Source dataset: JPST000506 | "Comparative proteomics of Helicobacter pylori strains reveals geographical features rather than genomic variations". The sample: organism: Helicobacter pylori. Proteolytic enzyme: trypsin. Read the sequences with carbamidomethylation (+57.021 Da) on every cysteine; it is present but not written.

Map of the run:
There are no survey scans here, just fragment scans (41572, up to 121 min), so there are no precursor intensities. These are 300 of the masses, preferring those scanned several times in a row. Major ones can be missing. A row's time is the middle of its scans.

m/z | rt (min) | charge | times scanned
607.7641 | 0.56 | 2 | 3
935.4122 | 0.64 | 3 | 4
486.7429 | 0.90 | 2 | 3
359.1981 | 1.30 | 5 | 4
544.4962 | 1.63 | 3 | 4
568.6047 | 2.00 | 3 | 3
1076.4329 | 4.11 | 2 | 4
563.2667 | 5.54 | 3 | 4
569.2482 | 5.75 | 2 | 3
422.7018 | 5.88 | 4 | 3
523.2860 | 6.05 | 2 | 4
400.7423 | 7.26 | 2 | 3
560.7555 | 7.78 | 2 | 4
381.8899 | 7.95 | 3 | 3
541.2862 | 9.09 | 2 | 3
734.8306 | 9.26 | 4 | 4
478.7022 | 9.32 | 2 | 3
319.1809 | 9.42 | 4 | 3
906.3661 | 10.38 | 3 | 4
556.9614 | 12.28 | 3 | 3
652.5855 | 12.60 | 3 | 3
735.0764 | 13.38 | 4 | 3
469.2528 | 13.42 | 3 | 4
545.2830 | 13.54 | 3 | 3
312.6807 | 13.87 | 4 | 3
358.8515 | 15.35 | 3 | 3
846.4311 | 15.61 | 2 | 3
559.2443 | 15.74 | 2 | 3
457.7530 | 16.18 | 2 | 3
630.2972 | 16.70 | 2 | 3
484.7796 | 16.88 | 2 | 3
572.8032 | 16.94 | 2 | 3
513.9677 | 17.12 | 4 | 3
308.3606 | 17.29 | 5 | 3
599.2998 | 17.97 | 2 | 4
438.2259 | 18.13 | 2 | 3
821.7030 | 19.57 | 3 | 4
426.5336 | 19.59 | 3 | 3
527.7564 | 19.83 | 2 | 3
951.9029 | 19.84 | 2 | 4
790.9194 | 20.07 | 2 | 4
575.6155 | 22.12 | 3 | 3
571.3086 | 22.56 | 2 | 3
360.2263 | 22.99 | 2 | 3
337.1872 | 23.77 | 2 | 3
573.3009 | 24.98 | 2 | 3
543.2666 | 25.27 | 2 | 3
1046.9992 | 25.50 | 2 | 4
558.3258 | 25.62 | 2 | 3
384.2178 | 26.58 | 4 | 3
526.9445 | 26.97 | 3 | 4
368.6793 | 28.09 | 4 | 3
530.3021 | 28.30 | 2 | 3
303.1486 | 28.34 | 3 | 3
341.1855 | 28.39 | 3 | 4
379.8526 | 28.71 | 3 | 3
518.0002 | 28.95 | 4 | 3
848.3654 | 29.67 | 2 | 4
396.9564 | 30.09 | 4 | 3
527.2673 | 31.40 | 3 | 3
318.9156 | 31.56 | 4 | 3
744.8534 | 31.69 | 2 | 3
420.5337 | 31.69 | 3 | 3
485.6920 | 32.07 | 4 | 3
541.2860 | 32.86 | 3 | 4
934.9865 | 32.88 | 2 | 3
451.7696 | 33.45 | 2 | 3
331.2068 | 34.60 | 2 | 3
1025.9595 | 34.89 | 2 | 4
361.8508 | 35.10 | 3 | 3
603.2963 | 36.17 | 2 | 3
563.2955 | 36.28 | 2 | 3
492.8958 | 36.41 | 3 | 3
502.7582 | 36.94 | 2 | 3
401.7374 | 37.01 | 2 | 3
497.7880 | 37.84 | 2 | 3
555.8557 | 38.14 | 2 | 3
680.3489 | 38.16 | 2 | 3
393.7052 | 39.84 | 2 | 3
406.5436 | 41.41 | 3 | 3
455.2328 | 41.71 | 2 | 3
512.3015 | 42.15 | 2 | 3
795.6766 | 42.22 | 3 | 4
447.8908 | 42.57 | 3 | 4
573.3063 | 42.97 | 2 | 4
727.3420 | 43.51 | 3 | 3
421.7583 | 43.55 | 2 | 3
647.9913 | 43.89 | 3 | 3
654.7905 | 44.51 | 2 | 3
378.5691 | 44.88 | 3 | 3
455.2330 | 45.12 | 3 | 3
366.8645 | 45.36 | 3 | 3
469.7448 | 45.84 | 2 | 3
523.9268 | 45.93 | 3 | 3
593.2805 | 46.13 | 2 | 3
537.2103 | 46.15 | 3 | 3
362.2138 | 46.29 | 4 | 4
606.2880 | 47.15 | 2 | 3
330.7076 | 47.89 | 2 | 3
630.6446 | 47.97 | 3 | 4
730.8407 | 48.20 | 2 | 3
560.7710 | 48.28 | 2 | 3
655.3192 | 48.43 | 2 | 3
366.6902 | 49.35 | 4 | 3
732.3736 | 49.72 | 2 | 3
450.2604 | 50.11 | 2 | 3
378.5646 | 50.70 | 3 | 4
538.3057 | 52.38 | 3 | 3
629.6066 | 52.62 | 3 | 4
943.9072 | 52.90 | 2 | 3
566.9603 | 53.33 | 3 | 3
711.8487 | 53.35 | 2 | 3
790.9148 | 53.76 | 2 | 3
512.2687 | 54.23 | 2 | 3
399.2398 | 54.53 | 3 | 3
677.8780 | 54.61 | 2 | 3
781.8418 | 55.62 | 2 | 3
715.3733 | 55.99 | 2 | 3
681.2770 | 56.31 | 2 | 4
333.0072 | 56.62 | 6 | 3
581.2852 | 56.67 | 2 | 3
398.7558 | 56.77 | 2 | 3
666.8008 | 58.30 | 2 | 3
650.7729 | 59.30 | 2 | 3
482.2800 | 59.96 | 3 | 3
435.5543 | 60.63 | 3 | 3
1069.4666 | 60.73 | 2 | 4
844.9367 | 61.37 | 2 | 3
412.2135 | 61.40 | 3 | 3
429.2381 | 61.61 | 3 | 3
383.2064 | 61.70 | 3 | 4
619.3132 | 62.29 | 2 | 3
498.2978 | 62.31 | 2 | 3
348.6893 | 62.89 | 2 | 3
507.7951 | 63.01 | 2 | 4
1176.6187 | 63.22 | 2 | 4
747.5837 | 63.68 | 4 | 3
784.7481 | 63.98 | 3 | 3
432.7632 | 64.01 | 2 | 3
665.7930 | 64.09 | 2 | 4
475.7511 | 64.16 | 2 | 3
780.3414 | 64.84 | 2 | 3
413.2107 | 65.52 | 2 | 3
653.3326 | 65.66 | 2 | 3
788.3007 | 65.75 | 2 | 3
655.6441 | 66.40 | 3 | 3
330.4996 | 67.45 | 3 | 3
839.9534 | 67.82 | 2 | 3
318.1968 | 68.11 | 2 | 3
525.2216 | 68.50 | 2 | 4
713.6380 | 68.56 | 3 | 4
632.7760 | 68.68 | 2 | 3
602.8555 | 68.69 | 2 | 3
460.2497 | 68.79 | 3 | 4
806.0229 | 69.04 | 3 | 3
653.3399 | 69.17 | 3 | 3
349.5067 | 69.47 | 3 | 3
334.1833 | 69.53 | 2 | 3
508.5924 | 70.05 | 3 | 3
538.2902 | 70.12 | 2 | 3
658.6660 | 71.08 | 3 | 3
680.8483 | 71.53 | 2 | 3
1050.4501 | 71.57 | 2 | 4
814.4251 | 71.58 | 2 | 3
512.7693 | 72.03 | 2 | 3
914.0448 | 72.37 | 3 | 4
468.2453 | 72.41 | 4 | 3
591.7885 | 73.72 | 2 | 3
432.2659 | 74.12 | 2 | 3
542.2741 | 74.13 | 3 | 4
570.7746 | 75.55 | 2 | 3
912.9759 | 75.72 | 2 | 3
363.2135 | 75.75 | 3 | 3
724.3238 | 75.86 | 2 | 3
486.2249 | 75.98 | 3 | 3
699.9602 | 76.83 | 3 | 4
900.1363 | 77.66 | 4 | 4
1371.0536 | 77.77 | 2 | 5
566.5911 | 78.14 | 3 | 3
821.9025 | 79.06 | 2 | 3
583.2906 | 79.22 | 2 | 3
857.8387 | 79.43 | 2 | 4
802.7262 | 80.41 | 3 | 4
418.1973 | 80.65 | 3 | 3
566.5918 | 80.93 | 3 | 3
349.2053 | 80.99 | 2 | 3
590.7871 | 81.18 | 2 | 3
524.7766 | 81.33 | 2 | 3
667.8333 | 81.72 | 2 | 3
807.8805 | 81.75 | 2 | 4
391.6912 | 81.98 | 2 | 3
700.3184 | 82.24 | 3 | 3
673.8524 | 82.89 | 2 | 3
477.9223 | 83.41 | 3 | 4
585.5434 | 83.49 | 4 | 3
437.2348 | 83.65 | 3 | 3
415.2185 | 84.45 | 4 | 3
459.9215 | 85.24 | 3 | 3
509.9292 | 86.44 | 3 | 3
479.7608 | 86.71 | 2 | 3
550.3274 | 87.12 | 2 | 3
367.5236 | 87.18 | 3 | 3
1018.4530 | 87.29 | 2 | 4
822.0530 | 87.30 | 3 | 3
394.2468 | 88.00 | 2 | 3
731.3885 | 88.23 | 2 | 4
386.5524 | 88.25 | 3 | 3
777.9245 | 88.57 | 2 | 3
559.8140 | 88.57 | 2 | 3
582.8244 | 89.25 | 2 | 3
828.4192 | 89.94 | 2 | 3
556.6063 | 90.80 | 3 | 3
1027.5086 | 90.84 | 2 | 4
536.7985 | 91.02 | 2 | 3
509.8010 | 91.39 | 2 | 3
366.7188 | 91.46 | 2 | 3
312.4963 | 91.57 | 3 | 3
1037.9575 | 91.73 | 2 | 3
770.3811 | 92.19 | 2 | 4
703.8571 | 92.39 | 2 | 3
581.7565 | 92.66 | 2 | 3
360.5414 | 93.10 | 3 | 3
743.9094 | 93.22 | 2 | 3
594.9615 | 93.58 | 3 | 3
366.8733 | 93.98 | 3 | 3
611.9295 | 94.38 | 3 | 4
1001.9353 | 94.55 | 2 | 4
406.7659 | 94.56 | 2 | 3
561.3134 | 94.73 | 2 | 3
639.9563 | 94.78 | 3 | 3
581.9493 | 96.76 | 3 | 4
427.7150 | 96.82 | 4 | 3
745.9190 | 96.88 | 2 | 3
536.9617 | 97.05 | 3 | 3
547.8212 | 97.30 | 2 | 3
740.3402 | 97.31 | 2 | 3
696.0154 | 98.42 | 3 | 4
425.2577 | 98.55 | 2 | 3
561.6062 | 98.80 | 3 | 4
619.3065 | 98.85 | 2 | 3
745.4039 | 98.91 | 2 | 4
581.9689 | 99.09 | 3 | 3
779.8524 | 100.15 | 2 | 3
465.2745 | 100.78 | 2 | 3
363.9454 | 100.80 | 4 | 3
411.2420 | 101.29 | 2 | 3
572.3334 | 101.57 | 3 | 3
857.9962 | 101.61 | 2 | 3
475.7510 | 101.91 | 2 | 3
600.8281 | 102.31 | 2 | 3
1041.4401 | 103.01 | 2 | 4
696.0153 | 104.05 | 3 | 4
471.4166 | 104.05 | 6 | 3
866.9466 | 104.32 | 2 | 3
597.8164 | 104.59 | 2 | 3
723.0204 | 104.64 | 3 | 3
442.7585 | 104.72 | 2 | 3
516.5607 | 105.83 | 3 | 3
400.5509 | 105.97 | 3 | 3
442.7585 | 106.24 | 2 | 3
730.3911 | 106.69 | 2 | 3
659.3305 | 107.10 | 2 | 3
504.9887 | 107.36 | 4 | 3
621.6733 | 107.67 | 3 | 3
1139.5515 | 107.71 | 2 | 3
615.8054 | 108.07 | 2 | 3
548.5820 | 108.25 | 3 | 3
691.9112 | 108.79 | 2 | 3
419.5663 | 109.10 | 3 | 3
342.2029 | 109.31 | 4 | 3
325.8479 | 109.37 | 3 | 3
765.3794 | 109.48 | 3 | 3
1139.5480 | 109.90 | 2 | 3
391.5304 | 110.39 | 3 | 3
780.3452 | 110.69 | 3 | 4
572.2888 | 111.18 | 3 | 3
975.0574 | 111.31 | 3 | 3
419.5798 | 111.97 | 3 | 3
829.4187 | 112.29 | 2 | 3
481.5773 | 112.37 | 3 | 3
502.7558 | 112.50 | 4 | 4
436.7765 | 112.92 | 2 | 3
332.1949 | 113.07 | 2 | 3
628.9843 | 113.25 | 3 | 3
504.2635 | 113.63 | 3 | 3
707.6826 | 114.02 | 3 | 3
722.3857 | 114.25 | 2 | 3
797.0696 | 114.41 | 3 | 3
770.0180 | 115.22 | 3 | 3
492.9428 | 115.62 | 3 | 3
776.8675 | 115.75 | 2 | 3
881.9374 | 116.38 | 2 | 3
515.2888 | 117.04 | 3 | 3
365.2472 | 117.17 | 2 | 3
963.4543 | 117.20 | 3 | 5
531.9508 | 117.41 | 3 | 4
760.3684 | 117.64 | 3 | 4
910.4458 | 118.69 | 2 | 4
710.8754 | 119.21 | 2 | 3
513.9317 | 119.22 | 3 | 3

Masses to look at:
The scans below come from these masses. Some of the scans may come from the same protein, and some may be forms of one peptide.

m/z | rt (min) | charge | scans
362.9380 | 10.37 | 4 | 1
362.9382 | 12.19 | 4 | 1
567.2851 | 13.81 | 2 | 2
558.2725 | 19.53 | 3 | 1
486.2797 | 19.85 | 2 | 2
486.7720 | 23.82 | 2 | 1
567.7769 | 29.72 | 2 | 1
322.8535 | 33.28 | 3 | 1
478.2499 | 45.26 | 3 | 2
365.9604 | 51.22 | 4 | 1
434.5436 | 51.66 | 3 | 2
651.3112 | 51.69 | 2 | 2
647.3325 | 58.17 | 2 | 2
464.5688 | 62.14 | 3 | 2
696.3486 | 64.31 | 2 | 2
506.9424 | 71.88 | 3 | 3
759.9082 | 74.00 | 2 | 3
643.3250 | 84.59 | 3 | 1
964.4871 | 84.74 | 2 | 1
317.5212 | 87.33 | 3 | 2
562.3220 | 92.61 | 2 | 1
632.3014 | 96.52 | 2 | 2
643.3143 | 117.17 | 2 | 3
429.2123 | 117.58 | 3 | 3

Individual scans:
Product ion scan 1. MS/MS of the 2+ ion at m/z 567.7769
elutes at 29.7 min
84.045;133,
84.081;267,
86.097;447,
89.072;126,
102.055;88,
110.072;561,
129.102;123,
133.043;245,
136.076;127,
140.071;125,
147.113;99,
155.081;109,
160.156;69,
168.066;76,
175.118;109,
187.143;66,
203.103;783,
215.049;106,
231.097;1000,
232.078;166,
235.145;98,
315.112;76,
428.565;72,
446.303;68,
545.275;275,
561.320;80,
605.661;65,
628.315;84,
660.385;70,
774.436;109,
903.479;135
ID: ACENVN(deam)SVIK
Certainty: high
Source protein: Enolase (eno, P48285)
Ion assignments: y1 147.113, y4 446.303, y5 561.320, y6 660.385, y7 774.436, y8 903.479, b2 232.078, y1-H2O 129.102, imm E-H2O 84.045, imm K-NH3 84.081, imm L/I 86.097, imm E 102.055, imm C(cam) 133.043

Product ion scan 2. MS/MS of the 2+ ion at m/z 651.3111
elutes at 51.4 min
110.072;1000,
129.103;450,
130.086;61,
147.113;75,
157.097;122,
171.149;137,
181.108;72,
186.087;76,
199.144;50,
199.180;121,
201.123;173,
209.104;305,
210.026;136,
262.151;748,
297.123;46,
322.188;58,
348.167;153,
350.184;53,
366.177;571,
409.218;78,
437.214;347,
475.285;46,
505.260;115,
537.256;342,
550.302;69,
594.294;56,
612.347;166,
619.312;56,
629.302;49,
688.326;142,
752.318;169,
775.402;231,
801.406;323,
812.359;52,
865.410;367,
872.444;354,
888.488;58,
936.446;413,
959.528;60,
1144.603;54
ID: DIHALEVM(ox)DSR
Certainty: very high
Source protein: Enolase (eno, P48285)
Ion assignments: y2 262.151, y6 752.318, y7 865.410, y8 936.446, y9 2+ 537.256, b3 366.177, b4 437.214, b5 550.302, y6-CH4SO 688.326, y7-CH4SO 801.406, y8-CH4SO 872.444, y9-CH4SO 2+ 505.260, b3-H2O 348.167, a2 201.123, a4 409.218, precursor-CH4SO 2+ 619.312, internal-HA-CO 181.108, internal-HA 209.104, internal-IHA 322.188, imm H 110.072

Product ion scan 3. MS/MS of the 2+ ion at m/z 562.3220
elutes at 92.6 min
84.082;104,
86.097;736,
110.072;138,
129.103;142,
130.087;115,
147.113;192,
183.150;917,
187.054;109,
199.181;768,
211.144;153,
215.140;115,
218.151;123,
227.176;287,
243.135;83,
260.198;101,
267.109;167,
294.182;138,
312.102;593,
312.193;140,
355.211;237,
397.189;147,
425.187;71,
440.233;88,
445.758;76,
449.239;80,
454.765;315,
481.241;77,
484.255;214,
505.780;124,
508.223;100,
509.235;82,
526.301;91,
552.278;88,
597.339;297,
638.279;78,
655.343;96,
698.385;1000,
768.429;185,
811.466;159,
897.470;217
ID: LLEIEHELK
Certainty: very high
Source protein: Enolase (eno, P48285)
Ion assignments: y1 147.113, y2 260.198, y4 526.301, y5 655.343, y6 768.429, y7 897.470, y7 2+ 449.239, y8 2+ 505.780, b2 227.176, y1-H2O 129.103, y1-NH3 130.087, y7-H2O 2+ 440.233, a2 199.181, internal-EIEH 509.235, imm K-NH3 84.082, imm L/I 86.097, imm H 110.072

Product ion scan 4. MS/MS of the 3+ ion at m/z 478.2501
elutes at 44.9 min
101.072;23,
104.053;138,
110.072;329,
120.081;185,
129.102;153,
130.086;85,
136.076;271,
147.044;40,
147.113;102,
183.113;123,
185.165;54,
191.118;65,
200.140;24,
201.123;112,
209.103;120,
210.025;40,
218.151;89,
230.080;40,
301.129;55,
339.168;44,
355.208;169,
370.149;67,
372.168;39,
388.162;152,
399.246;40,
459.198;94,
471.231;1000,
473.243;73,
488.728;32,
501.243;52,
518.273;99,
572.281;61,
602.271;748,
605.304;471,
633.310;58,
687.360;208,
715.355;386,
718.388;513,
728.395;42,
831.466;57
ID: RAGADMIISYHAK
Certainty: very high
Source protein: Delta-aminolevulinic acid dehydratase (BB468_06085, A0AB36S2Q9)
Ion assignments: y1 147.113, y2 218.151, y3 355.208, y4 518.273, y5 605.304, y6 718.388, y7 831.466, b5 471.231, b6 602.271, b7 715.355, y1-H2O 129.102, y1-NH3 130.086, y2-H2O 200.140, y2-NH3 201.123, y4-NH3 501.243, y8-NH3 2+ 473.243, a7 687.360, internal-HA 209.103, internal-YH 301.129, internal-SYH-H2O 370.149, internal-YHA 372.168, internal-SYH 388.162, internal-SYHA 459.198, imm M 104.053, imm H 110.072, imm Y 136.076

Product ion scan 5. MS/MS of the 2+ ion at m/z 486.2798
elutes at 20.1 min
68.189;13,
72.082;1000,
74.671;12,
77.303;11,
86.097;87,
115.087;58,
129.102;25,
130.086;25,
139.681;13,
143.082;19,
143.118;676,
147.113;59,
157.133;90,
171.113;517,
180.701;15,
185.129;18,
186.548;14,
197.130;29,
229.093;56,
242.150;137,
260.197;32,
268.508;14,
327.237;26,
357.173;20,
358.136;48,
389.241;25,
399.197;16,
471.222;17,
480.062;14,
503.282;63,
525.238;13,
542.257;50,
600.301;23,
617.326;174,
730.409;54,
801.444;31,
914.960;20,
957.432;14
ID: VAALNNELK
Certainty: very high
Source protein: a variant or close relative of Adhesin (alpB, A0PAR3)
Ion assignments: y1 147.113, y2 260.197, y3 389.241, y4 503.282, y5 617.326, y6 730.409, y7 801.444, b2 171.113, b3 242.150, y1-H2O 129.102, y1-NH3 130.086, y5-NH3 600.301, a2 143.118, internal-AA-CO 115.087, internal-AA 143.082, internal-AL-CO 157.133, internal-AL 185.129, internal-NN 229.093, internal-NNE 358.136, internal-LNNE 471.222, imm V 72.082, imm L/I 86.097

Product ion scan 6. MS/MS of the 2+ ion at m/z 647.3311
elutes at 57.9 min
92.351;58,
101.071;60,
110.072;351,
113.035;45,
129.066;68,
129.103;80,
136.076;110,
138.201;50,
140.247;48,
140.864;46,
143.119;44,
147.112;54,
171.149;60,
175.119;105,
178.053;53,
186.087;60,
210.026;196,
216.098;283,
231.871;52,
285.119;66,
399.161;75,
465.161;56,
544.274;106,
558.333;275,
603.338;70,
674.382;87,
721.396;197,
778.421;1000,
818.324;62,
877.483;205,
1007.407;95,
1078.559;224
ID: TNSNVGYGNLVR
Certainty: very high
Source protein: M23 family metallopeptidase (RGC53_03905, A0AAW8XGP6)
Ion assignments: y1 175.119, y5 558.333, y6 721.396, y7 778.421, y8 877.483, y10 1078.559, b2 216.098, b3-H2O 285.119, b4-H2O 399.161, imm Y 136.076

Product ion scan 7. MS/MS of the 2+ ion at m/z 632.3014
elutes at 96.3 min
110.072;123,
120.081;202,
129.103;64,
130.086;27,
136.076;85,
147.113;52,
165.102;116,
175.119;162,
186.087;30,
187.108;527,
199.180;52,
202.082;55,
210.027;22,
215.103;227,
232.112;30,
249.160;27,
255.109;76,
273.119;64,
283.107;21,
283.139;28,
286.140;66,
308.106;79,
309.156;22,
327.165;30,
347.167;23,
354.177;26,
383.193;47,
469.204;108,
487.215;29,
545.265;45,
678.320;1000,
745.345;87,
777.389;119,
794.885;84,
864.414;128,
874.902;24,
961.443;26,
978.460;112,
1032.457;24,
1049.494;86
ID: DVANSVPSFGDR
Certainty: very high
Source protein: Delta-aminolevulinic acid dehydratase (BB468_06085, A0AB36S2Q9)
Ion assignments: y1 175.119, y3 347.167, y6 678.320, y7 777.389, y8 864.414, y9 978.460, y10 1049.494, b2 215.103, b3 286.140, b5 487.215, y2-NH3 273.119, y9-NH3 961.443, b5-H2O 469.204, a2 187.108, internal-AN 186.087, internal-NS 202.082, imm F 120.081

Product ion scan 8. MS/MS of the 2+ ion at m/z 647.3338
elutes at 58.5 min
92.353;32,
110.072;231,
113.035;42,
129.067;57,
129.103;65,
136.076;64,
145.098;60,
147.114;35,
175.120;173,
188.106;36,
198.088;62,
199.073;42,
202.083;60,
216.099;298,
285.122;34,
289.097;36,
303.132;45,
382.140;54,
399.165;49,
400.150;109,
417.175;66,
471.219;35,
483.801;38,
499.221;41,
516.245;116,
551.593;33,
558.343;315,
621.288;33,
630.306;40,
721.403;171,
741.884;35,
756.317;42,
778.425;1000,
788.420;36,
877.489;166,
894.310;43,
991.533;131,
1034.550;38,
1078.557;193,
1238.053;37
The same precursor as scan 6. Shared peaks include scan 6's b2, y1, y5, y6, y7 and y8.
ID: TNSNVGYGNLVR
Certainty: very high
Source protein: M23 family metallopeptidase (RGC53_03905, A0AAW8XGP6)
Ion assignments: y1 175.120, y5 558.343, y6 721.403, y7 778.425, y8 877.489, y9 991.533, b2 216.099, b3 303.132, b4 417.175, b5 516.245, b2-H2O 198.088, b2-NH3 199.073, b3-H2O 285.122, b4-H2O 399.165, b4-NH3 400.150, b5-NH3 499.221, a2 188.106, internal-NS 202.083, imm Y 136.076

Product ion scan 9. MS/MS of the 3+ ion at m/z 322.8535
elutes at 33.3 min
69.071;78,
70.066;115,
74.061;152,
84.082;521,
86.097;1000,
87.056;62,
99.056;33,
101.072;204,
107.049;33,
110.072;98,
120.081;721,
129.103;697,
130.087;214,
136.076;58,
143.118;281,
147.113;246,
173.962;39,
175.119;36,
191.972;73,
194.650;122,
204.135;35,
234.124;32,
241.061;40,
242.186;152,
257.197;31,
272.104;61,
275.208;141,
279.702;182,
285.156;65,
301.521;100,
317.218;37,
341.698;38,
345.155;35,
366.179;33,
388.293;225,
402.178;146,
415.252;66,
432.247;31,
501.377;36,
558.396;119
ID: M(ox)NFGILKK
Certainty: very high
Source protein: Adhesin (alpB, A0PAR3)
Ion assignments: y1 147.113, y1 2+ 74.061, y2 275.208, y3 388.293, y3 2+ 194.650, y4 501.377, y5 558.396, y5 2+ 279.702, y1-H2O 129.103, y1-NH3 130.087, y2-H2O 257.197, b3-CH4SO 345.155, b4-CH4SO 402.178, precursor-CH4SO 3+ 301.521, internal-LK 242.186, imm K-NH3 84.082, imm L/I 86.097, imm N 87.056, imm F 120.081

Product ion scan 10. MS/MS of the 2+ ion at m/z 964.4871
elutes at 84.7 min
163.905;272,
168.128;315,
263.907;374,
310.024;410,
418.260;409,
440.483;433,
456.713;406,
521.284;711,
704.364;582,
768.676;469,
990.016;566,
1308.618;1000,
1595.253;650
ID: ALAQHVFNSANAGNDLSAK
Certainty: low
Source protein: Adhesin (alpB, A0PAR3), if the peptide is right
Ion assignments: y4 418.260, y7 704.364, y13 1308.618, b5 521.284

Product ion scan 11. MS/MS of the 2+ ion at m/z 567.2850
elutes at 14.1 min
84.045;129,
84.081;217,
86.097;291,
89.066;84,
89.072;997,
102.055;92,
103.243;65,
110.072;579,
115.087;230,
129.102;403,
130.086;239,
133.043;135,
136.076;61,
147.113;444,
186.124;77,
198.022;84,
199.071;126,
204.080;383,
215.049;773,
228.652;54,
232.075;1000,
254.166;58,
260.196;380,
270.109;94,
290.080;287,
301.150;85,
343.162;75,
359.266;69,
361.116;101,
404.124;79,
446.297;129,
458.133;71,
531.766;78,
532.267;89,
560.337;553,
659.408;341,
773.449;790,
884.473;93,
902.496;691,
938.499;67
Relative to scan 1, this peptide measures about 0.98 Da lighter. The peaks in common include scan 1's b2, y1 and y4. Shifted by that mass: scan 1's y5 to 560.337, y6 to 659.408, y7 to 773.449, y8 to 902.496.
ID: ACENVNSVIK
Certainty: very high
Source protein: Enolase (eno, P48285)
Ion assignments: y1 147.113, y2 260.196, y3 359.266, y4 446.297, y5 560.337, y6 659.408, y7 773.449, y8 902.496, y9 2+ 531.766, b2 232.075, b3 361.116, y1-H2O 129.102, y1-NH3 130.086, y8-H2O 884.473, b4-NH3 458.133, a2 204.080, internal-CE 290.080, internal-VNS 301.150, internal-ENV 343.162, internal-CEN 404.124, imm E-H2O 84.045, imm K-NH3 84.081, imm L/I 86.097, imm E 102.055, imm C(cam) 133.043, y9 2+ 13C 532.267

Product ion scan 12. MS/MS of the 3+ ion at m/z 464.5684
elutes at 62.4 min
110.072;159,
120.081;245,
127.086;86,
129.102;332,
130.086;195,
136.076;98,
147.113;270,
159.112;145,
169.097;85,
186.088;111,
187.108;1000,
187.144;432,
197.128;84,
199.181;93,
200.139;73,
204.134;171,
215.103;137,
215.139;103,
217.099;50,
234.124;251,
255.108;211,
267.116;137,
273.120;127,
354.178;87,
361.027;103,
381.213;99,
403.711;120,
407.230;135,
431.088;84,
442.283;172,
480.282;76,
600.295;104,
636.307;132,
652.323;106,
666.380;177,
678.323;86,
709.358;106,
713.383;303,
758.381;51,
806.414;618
ID: DVANSVPSFGDRK
Certainty: high
Source protein: Delta-aminolevulinic acid dehydratase (BB468_06085, A0AB36S2Q9)
Ion assignments: y1 147.113, y6 709.358, y7 806.414, y7 2+ 403.711, b2 215.103, y1-H2O 129.102, y1-NH3 130.086, a2 187.108, internal-ANS-H2O 255.108, internal-ANS 273.120, imm F 120.081

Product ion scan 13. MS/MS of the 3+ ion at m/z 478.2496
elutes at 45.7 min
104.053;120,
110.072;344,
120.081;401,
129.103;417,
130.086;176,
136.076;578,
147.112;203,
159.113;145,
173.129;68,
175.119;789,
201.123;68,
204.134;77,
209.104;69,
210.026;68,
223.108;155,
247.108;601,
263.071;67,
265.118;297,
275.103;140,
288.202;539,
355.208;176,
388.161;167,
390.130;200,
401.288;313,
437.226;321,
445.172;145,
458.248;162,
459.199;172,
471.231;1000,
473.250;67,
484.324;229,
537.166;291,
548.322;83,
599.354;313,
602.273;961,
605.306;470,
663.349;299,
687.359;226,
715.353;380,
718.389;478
The same precursor as scan 4. The peaks in common include that scan's b5, b6, b7, y1, y3, y5 and y6.
ID: RAGADMIISYHAK
Certainty: very high
Source protein: Delta-aminolevulinic acid dehydratase (BB468_06085, A0AB36S2Q9)
Ion assignments: y1 147.112, y3 355.208, y5 605.306, y6 718.389, b5 471.231, b6 602.273, b7 715.353, b9 2+ 458.248, y1-H2O 129.103, y1-NH3 130.086, y2-NH3 201.123, y8-NH3 2+ 473.250, a7 687.359, internal-HA 209.104, internal-SYH 388.161, internal-SYHA 459.199, imm M 104.053, imm H 110.072, imm Y 136.076

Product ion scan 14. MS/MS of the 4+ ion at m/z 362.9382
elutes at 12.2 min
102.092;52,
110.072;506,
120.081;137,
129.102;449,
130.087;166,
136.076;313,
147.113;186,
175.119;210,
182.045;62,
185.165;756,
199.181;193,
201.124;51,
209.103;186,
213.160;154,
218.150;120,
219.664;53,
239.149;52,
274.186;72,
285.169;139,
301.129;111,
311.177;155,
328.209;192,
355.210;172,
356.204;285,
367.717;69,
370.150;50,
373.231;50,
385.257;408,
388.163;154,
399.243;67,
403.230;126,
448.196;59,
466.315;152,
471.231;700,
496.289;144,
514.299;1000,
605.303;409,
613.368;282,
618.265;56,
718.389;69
Relative to scan 4, this peptide measures about 16.00 Da heavier. Shared peaks include that scan's b5, y1, y2, y3, y5 and y6. Moved by the same mass: scan 4's b6 to 618.265.
ID: RAGADM(ox)IISYHAK
Certainty: very high
Source protein: Delta-aminolevulinic acid dehydratase (BB468_06085, A0AB36S2Q9)
Ion assignments: y1 147.113, y2 218.150, y3 355.210, y5 605.303, y6 718.389, b3 285.169, b4 356.204, b5 471.231, b6 618.265, y1-H2O 129.102, y1-NH3 130.087, y2-NH3 201.124, b6-NH3 2+ 301.129, a4 328.209, internal-SYH-H2O 370.150, internal-SYH 388.163, imm H 110.072, imm Y 136.076

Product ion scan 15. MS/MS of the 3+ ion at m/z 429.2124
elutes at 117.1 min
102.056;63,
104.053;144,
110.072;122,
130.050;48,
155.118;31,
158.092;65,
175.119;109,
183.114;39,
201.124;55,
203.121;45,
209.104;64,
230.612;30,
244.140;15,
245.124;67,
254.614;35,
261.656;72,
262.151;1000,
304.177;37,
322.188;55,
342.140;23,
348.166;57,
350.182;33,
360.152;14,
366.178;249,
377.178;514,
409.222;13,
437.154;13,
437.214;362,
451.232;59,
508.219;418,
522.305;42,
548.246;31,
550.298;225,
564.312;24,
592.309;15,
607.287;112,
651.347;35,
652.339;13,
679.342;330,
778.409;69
Against scan 2, this peptide measures about 15.99 Da lighter. Shared peaks include scan 2's b3, b4, b5 and y2.
ID: DIHALEVMDSR
Certainty: very high
Source protein: Enolase (eno, P48285)
Ion assignments: y1 175.119, y2 262.151, y3 377.178, y4 508.219, y4 2+ 254.614, y5 607.287, b3 366.178, b4 437.214, b5 550.298, b6 679.342, b7 778.409, y1-NH3 158.092, y2-H2O 244.140, y2-NH3 245.124, y3-NH3 360.152, b3-H2O 348.166, a2 201.124, a4 409.222, a5 522.305, a6 651.347, internal-HA 209.104, internal-IHA 322.188, internal-HALE 451.232, imm E 102.056, imm M 104.053, imm H 110.072

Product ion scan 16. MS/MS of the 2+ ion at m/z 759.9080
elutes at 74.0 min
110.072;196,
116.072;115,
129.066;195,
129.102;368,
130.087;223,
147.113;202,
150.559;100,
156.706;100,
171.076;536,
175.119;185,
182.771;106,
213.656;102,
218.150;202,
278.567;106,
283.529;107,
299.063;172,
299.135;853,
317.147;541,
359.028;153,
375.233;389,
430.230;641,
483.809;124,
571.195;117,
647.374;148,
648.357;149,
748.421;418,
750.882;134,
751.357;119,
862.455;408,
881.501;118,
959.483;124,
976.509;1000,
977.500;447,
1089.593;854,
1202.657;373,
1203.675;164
ID: STQLLNNTTNTLAK
Certainty: very high
Source protein: Adhesin (alpB, A0PAR3)
Ion assignments: y1 147.113, y2 218.150, y6 647.374, y7 748.421, y9 976.509, y10 1089.593, b3 317.147, b4 430.230, y1-H2O 129.102, y1-NH3 130.087, y9-NH3 959.483, b2-H2O 171.076, b3-H2O 299.135

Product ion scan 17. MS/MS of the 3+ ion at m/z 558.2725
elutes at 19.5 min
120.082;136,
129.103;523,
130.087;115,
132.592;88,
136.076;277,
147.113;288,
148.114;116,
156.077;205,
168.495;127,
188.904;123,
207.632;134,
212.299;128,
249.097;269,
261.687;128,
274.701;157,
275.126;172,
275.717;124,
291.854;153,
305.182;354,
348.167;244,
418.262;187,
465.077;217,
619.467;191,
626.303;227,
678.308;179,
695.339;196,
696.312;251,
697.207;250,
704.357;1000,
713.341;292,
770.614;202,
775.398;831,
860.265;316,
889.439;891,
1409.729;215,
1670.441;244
ID: QHVFNSANAGNDLSAK
Certainty: very high
Source protein: Adhesin (alpB, A0PAR3)
Ion assignments: y1 147.113, y3 305.182, y4 418.262, y7 704.357, y8 775.398, y9 889.439, b5 626.303, b6 713.341, y1-H2O 129.103, y1-NH3 130.087, b2-NH3 249.097, b3-NH3 348.167, b6-NH3 696.312, imm F 120.082

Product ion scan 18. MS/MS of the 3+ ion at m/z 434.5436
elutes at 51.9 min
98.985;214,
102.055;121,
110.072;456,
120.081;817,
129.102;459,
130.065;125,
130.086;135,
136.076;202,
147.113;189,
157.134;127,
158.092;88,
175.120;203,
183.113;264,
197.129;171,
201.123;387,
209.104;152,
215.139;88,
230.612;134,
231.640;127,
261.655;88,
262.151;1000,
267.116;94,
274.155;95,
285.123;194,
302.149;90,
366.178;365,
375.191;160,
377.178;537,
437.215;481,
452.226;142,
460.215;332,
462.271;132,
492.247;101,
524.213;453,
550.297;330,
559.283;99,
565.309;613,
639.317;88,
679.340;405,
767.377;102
The same neutral mass as scan 2, at another charge and at about the same time. Recurring here: scan 2's b3, b4, b5 and y2.
ID: DIHALEVM(ox)DSR
Certainty: very high
Source protein: Enolase (eno, P48285)
Ion assignments: y1 175.120, y2 262.151, y3 377.178, y4 524.213, b3 366.178, b4 437.215, b5 550.297, b6 679.340, y1-NH3 158.092, y5-CH4SO 559.283, y8-NH3 2+ 460.215, a2 201.123, internal-HA 209.104, imm E 102.055, imm H 110.072

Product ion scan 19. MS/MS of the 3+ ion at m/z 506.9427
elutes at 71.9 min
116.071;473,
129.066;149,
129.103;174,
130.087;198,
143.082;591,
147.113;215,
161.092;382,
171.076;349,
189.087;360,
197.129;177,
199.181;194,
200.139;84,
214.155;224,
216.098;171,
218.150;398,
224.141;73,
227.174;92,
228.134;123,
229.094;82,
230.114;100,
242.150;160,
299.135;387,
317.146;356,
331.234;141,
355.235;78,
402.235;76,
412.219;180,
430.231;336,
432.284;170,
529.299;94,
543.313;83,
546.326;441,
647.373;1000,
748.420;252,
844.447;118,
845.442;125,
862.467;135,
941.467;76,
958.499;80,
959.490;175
Same neutral mass as scan 16, in a different charge state, but 2 min earlier. Shared peaks include that scan's b3, b4, y1, y2, y6 and y7.
ID: STQLLNNTTNTLAK
Certainty: very high
Source protein: Adhesin (alpB, A0PAR3)
Ion assignments: y1 147.113, y2 218.150, y3 331.234, y4 432.284, y5 546.326, y6 647.373, y7 748.420, y8 862.467, b2 189.087, b3 317.146, b4 430.231, b5 543.313, y1-H2O 129.103, y1-NH3 130.087, y2-H2O 200.139, y5-NH3 529.299, y8-H2O 844.447, y8-NH3 845.442, y9-H2O 958.499, b2-H2O 171.076, b3-H2O 299.135, b4-H2O 412.219, a2 161.092, a4 402.235, internal-LL-CO 199.181, internal-QL-CO 214.155, internal-NT 216.098, internal-LL 227.174, internal-LN 228.134, internal-NN 229.094, internal-TQ 230.114, internal-QL 242.150, internal-QLL 355.235

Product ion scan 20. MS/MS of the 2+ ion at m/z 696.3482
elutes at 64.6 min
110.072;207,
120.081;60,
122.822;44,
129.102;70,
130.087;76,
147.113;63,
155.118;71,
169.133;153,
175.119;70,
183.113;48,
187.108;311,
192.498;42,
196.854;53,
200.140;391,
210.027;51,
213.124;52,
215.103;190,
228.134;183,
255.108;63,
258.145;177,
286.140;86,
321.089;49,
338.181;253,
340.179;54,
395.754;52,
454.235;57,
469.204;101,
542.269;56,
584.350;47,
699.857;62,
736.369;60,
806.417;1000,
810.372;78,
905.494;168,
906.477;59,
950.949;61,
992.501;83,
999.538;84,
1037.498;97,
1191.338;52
The same neutral mass as scan 12, in a different charge state, but 2 min later. Recurring here: that scan's b2, y1 and y7.
ID: DVANSVPSFGDRK
Certainty: very high
Source protein: Delta-aminolevulinic acid dehydratase (BB468_06085, A0AB36S2Q9)
Ion assignments: y1 147.113, y7 806.417, y8 905.494, b2 215.103, b3 286.140, y1-H2O 129.102, y1-NH3 130.087, b5-H2O 469.204, a2 187.108, a3 258.145, imm F 120.081

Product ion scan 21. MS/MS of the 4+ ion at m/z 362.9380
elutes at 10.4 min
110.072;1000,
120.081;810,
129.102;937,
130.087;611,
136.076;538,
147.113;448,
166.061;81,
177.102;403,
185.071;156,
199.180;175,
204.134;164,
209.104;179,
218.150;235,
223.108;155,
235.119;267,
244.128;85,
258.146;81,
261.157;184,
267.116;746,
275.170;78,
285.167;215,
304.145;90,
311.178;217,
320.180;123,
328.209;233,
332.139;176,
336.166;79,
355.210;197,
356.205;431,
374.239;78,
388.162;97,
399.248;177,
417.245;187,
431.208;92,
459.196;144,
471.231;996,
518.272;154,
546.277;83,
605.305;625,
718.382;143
The same precursor as scan 14, but 2 min earlier. Recurring here: that scan's b3, b4, b5, y1, y2, y3, y5 and y6.
ID: RAGADM(ox)IISYHAK
Certainty: very high
Source protein: Delta-aminolevulinic acid dehydratase (BB468_06085, A0AB36S2Q9)
Ion assignments: y1 147.113, y2 218.150, y3 355.210, y4 518.272, y5 605.305, y6 718.382, b3 285.167, b4 356.205, b5 471.231, y1-H2O 129.102, y1-NH3 130.087, a4 328.209, internal-HA 209.104, internal-SYH 388.162, internal-SYHA 459.196, imm H 110.072, imm Y 136.076

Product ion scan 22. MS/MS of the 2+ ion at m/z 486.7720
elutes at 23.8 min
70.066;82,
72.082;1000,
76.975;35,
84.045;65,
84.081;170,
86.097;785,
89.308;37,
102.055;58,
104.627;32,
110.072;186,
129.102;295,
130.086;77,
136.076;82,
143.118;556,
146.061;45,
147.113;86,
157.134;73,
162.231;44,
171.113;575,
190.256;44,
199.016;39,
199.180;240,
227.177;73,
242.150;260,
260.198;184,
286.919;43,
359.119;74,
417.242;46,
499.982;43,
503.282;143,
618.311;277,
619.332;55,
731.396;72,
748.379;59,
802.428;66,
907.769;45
Relative to scan 5, this peptide measures about 0.98 Da heavier. The peaks in common include scan 5's b2, b3, y1, y2 and y4. Moved by the same mass: scan 5's y5 to 618.311, y6 to 731.396, y7 to 802.428.
ID: VAALN(deam)NELK
Certainty: high
Source protein: a variant or close relative of Adhesin (alpB, A0PAR3)
Ion assignments: y1 147.113, y2 260.198, y4 503.282, y5 618.311, y6 731.396, y7 802.428, b2 171.113, b3 242.150, y1-H2O 129.102, y1-NH3 130.086, a2 143.118, internal-N(deam)NE 359.119, imm V 72.082, imm E-H2O 84.045, imm K-NH3 84.081, imm L/I 86.097, imm E 102.055

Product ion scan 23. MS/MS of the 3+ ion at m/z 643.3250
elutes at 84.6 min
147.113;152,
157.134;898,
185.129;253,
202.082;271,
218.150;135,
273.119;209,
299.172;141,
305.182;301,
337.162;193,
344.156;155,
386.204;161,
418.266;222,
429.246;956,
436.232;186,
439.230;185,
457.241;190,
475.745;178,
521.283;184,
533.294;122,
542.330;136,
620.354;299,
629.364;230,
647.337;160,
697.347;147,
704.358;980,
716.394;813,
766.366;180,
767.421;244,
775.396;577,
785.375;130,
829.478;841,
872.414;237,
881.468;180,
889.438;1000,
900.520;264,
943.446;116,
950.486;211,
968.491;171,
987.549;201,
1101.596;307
Compared with scan 17, this peptide measures about 255.16 Da heavier. Recurring here: scan 17's y1, y3, y4, y7, y8 and y9. Moved by the same mass: scan 17's b5 to 881.468 (b8 here), b6 to 968.491 (b9 here).
ID: ALAQHVFNSANAGNDLSAK
Certainty: very high
Source protein: Adhesin (alpB, A0PAR3)
Ion assignments: y1 147.113, y2 218.150, y3 305.182, y4 418.266, y5 533.294, y6 647.337, y7 704.358, y8 775.396, y9 889.438, b2 185.129, b5 521.283, b6 620.354, b7 767.421, b8 881.468, b9 968.491, y10-NH3 943.446, b9-H2O 950.486, b9-H2O 2+ 475.745, a2 157.134, internal-NS 202.082, internal-NSA 273.119, internal-AQH 337.162, internal-SANA 344.156, internal-AQHV 436.232

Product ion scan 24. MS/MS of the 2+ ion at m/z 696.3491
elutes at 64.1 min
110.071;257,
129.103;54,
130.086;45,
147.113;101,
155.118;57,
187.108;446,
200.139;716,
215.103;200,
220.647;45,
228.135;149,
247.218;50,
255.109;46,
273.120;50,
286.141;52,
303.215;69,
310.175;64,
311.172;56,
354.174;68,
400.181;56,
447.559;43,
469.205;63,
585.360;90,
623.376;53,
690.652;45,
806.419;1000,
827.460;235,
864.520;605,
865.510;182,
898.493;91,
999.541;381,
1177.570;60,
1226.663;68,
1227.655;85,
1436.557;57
The same neutral mass as scan 12, in a different charge state, but 2 min later. Shared peaks include that scan's b2, y1 and y7.
ID: DVANSVPSFGDRK
Certainty: very high
Source protein: Delta-aminolevulinic acid dehydratase (BB468_06085, A0AB36S2Q9)
Ion assignments: y1 147.113, y2 303.215, y7 806.419, b2 215.103, b3 286.141, b4 400.181, y1-H2O 129.103, y1-NH3 130.086, b5-H2O 469.205, a2 187.108, internal-ANS-H2O 255.109, internal-ANS 273.120

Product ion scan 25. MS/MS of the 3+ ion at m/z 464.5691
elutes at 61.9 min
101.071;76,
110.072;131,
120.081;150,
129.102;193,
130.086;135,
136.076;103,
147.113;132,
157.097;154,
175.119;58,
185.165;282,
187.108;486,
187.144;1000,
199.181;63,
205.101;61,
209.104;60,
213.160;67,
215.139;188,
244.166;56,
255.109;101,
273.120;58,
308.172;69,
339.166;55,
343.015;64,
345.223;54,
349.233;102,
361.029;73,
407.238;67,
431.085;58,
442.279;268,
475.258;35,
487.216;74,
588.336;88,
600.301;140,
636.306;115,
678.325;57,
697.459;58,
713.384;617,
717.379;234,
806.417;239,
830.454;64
Against scan 7, the neutral mass is about 128.10 Da heavier. The peaks in common include that scan's b5. Moved by the same mass: that scan's y3 to 475.258 (y4 here), y6 to 806.417 (y7 here).
ID: DVANSVPSFGDRK
Certainty: high
Source protein: Delta-aminolevulinic acid dehydratase (BB468_06085, A0AB36S2Q9)
Ion assignments: y1 147.113, y4 475.258, y7 806.417, b5 487.216, y1-H2O 129.102, y1-NH3 130.086, a2 187.108, internal-ANS-H2O 255.109, internal-ANS 273.120, imm F 120.081

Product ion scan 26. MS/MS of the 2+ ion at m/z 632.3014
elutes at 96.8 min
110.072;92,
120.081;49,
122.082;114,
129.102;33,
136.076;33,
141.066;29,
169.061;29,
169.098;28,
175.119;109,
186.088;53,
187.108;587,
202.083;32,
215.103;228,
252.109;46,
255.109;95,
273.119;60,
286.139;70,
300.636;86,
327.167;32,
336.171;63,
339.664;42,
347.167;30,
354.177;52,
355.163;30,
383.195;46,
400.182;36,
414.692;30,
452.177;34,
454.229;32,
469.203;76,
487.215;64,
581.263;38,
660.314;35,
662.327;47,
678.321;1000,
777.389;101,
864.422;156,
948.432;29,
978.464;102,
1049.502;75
Same precursor as scan 7. Recurring here: that scan's b5, y1, y3, y6, y7, y8, y9 and y10.
ID: DVANSVPSFGDR
Certainty: very high
Source protein: Delta-aminolevulinic acid dehydratase (BB468_06085, A0AB36S2Q9)
Ion assignments: y1 175.119, y3 347.167, y5 581.263, y6 678.321, y6 2+ 339.664, y7 777.389, y8 864.422, y9 978.464, y10 1049.502, b2 215.103, b3 286.139, b4 400.182, b5 487.215, y2-NH3 273.119, y6-H2O 660.314, b5-H2O 469.203, a2 187.108, internal-AN 186.088, internal-NS 202.083, imm F 120.081

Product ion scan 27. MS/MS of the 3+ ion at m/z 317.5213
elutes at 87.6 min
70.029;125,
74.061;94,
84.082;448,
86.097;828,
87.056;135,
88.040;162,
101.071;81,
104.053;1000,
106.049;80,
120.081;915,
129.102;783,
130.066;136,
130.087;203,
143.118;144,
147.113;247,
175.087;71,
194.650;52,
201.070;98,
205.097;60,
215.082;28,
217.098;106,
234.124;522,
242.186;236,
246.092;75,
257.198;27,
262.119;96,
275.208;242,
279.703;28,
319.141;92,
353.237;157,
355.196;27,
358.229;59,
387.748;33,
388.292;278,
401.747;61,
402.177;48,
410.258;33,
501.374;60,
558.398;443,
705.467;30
Against scan 9, this peptide measures about 16.00 Da lighter. The peaks in common include scan 9's y1, y1 2+, y2, y3, y3 2+, y4, y5 and y5 2+.
ID: MNFGILKK
Certainty: very high
Source protein: Adhesin (alpB, A0PAR3)
Ion assignments: y1 147.113, y1 2+ 74.061, y2 275.208, y3 388.292, y3 2+ 194.650, y4 501.374, y5 558.398, y5 2+ 279.703, y6 705.467, y6 2+ 353.237, y7 2+ 410.258, b2 246.092, y1-H2O 129.102, y1-NH3 130.087, y2-H2O 257.198, y7-NH3 2+ 401.747, internal-FG 205.097, internal-NF-CO 234.124, internal-LK 242.186, internal-NF 262.119, internal-NFG 319.141, imm K-NH3 84.082, imm L/I 86.097, imm N 87.056, imm M 104.053, imm F 120.081

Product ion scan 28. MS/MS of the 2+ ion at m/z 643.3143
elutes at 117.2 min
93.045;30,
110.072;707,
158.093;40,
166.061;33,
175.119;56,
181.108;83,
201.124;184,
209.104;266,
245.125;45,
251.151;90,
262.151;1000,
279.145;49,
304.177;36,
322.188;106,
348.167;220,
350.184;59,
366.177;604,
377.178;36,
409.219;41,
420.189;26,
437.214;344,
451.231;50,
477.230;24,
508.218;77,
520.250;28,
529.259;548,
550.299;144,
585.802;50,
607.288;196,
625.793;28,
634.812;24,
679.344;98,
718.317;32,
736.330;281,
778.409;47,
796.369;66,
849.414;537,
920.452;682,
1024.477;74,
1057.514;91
Same neutral mass as scan 15, at another charge and at about the same time. Recurring here: that scan's b5, b6, b7, y1, y2, y3, y4 and y5.
ID: DIHALEVMDSR
Certainty: very high
Source protein: Enolase (eno, P48285)
Ion assignments: y1 175.119, y2 262.151, y3 377.178, y4 508.218, y5 607.288, y6 736.330, y7 849.414, y8 920.452, y9 1057.514, y9 2+ 529.259, y10 2+ 585.802, b3 366.177, b4 437.214, b5 550.299, b6 679.344, b7 778.409, b9 1024.477, y1-NH3 158.093, y2-NH3 245.125, y6-H2O 718.317, y9-H2O 2+ 520.250, b3-H2O 348.167, a2 201.124, a4 409.219, internal-HA-CO 181.108, internal-HA 209.104, internal-IH 251.151, internal-IHA 322.188, internal-HALE 451.231, imm H 110.072

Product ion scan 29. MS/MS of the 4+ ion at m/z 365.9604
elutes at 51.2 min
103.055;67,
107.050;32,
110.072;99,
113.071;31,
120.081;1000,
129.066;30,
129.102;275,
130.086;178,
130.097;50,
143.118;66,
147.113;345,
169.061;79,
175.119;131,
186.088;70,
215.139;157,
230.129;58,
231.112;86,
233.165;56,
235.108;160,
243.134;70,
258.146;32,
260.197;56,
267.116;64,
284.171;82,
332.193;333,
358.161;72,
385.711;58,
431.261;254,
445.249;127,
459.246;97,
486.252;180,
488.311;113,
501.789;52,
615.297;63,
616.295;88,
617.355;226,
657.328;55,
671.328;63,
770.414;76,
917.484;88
ID: NKREELFIVGQK
Certainty: high
Source protein: M23 family metallopeptidase (RGC53_03905, A0AAW8XGP6)
Ion assignments: y1 147.113, y3 332.193, y4 431.261, b5 657.328, b6 770.414, b6 2+ 385.711, b7 917.484, b7 2+ 459.246, y1-H2O 129.102, y1-NH3 130.086, y2-NH3 258.146, b2-H2O 2+ 113.071, internal-GQ 186.088, internal-EL-CO 215.139, internal-EL 243.134, imm F 120.081

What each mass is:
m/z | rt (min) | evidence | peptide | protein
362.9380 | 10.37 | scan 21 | RAGADM(ox)IISYHAK | Delta-aminolevulinic acid dehydratase (A0AB36S2Q9)
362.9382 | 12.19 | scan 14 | RAGADM(ox)IISYHAK | Delta-aminolevulinic acid dehydratase (A0AB36S2Q9)
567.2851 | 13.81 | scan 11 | ACENVNSVIK | eno
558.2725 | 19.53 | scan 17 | QHVFNSANAGNDLSAK | alpB
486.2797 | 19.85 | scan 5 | VAALNNELK | a variant or close relative of alpB
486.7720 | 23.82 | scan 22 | VAALN(deam)NELK | a variant or close relative of alpB
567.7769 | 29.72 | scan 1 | ACENVN(deam)SVIK | eno
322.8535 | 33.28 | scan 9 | M(ox)NFGILKK | alpB
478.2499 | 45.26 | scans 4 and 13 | RAGADMIISYHAK | Delta-aminolevulinic acid dehydratase (A0AB36S2Q9)
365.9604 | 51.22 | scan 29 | NKREELFIVGQK | M23 family metallopeptidase (A0AAW8XGP6)
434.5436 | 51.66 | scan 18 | DIHALEVM(ox)DSR | eno
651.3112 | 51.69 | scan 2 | DIHALEVM(ox)DSR | eno
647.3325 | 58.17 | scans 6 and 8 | TNSNVGYGNLVR | M23 family metallopeptidase (A0AAW8XGP6)
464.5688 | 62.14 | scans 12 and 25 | DVANSVPSFGDRK | Delta-aminolevulinic acid dehydratase (A0AB36S2Q9)
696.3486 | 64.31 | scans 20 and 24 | DVANSVPSFGDRK | Delta-aminolevulinic acid dehydratase (A0AB36S2Q9)
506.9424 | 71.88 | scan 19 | STQLLNNTTNTLAK | alpB
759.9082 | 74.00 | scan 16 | STQLLNNTTNTLAK | alpB
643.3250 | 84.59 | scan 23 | ALAQHVFNSANAGNDLSAK | alpB
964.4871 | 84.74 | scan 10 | ALAQHVFNSANAGNDLSAK (uncertain) | alpB, if the peptide is right
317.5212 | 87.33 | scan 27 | MNFGILKK | alpB
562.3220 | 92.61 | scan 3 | LLEIEHELK | eno
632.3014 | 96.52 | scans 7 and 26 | DVANSVPSFGDR | Delta-aminolevulinic acid dehydratase (A0AB36S2Q9)
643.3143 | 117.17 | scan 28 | DIHALEVMDSR | eno
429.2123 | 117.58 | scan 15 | DIHALEVMDSR | eno

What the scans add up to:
- Scans 1, 2, 3, 11, 15, 18 and 28: 3 peptides of Enolase (eno, P48285). These scans cover residues 6-16, 67-76 and 405-413 of its 426 residues.
- Scans 4, 7, 12, 13, 14, 20, 21, 24, 25 and 26: 3 peptides of Delta-aminolevulinic acid dehydratase (BB468_06085, A0AB36S2Q9). These scans cover residues 204-216 and 302-314 of its 323 residues.
- Scans 5, 9, 16, 17, 19, 22, 23 and 27: 5 peptides of Adhesin (alpB, A0PAR3) or of its close relatives. Scan 10 may belong here too.
- Scans 6, 8 and 29: 2 peptides of M23 family metallopeptidase (RGC53_03905, A0AAW8XGP6). These scans cover residues 84-95 and 191-202 of its 308 residues.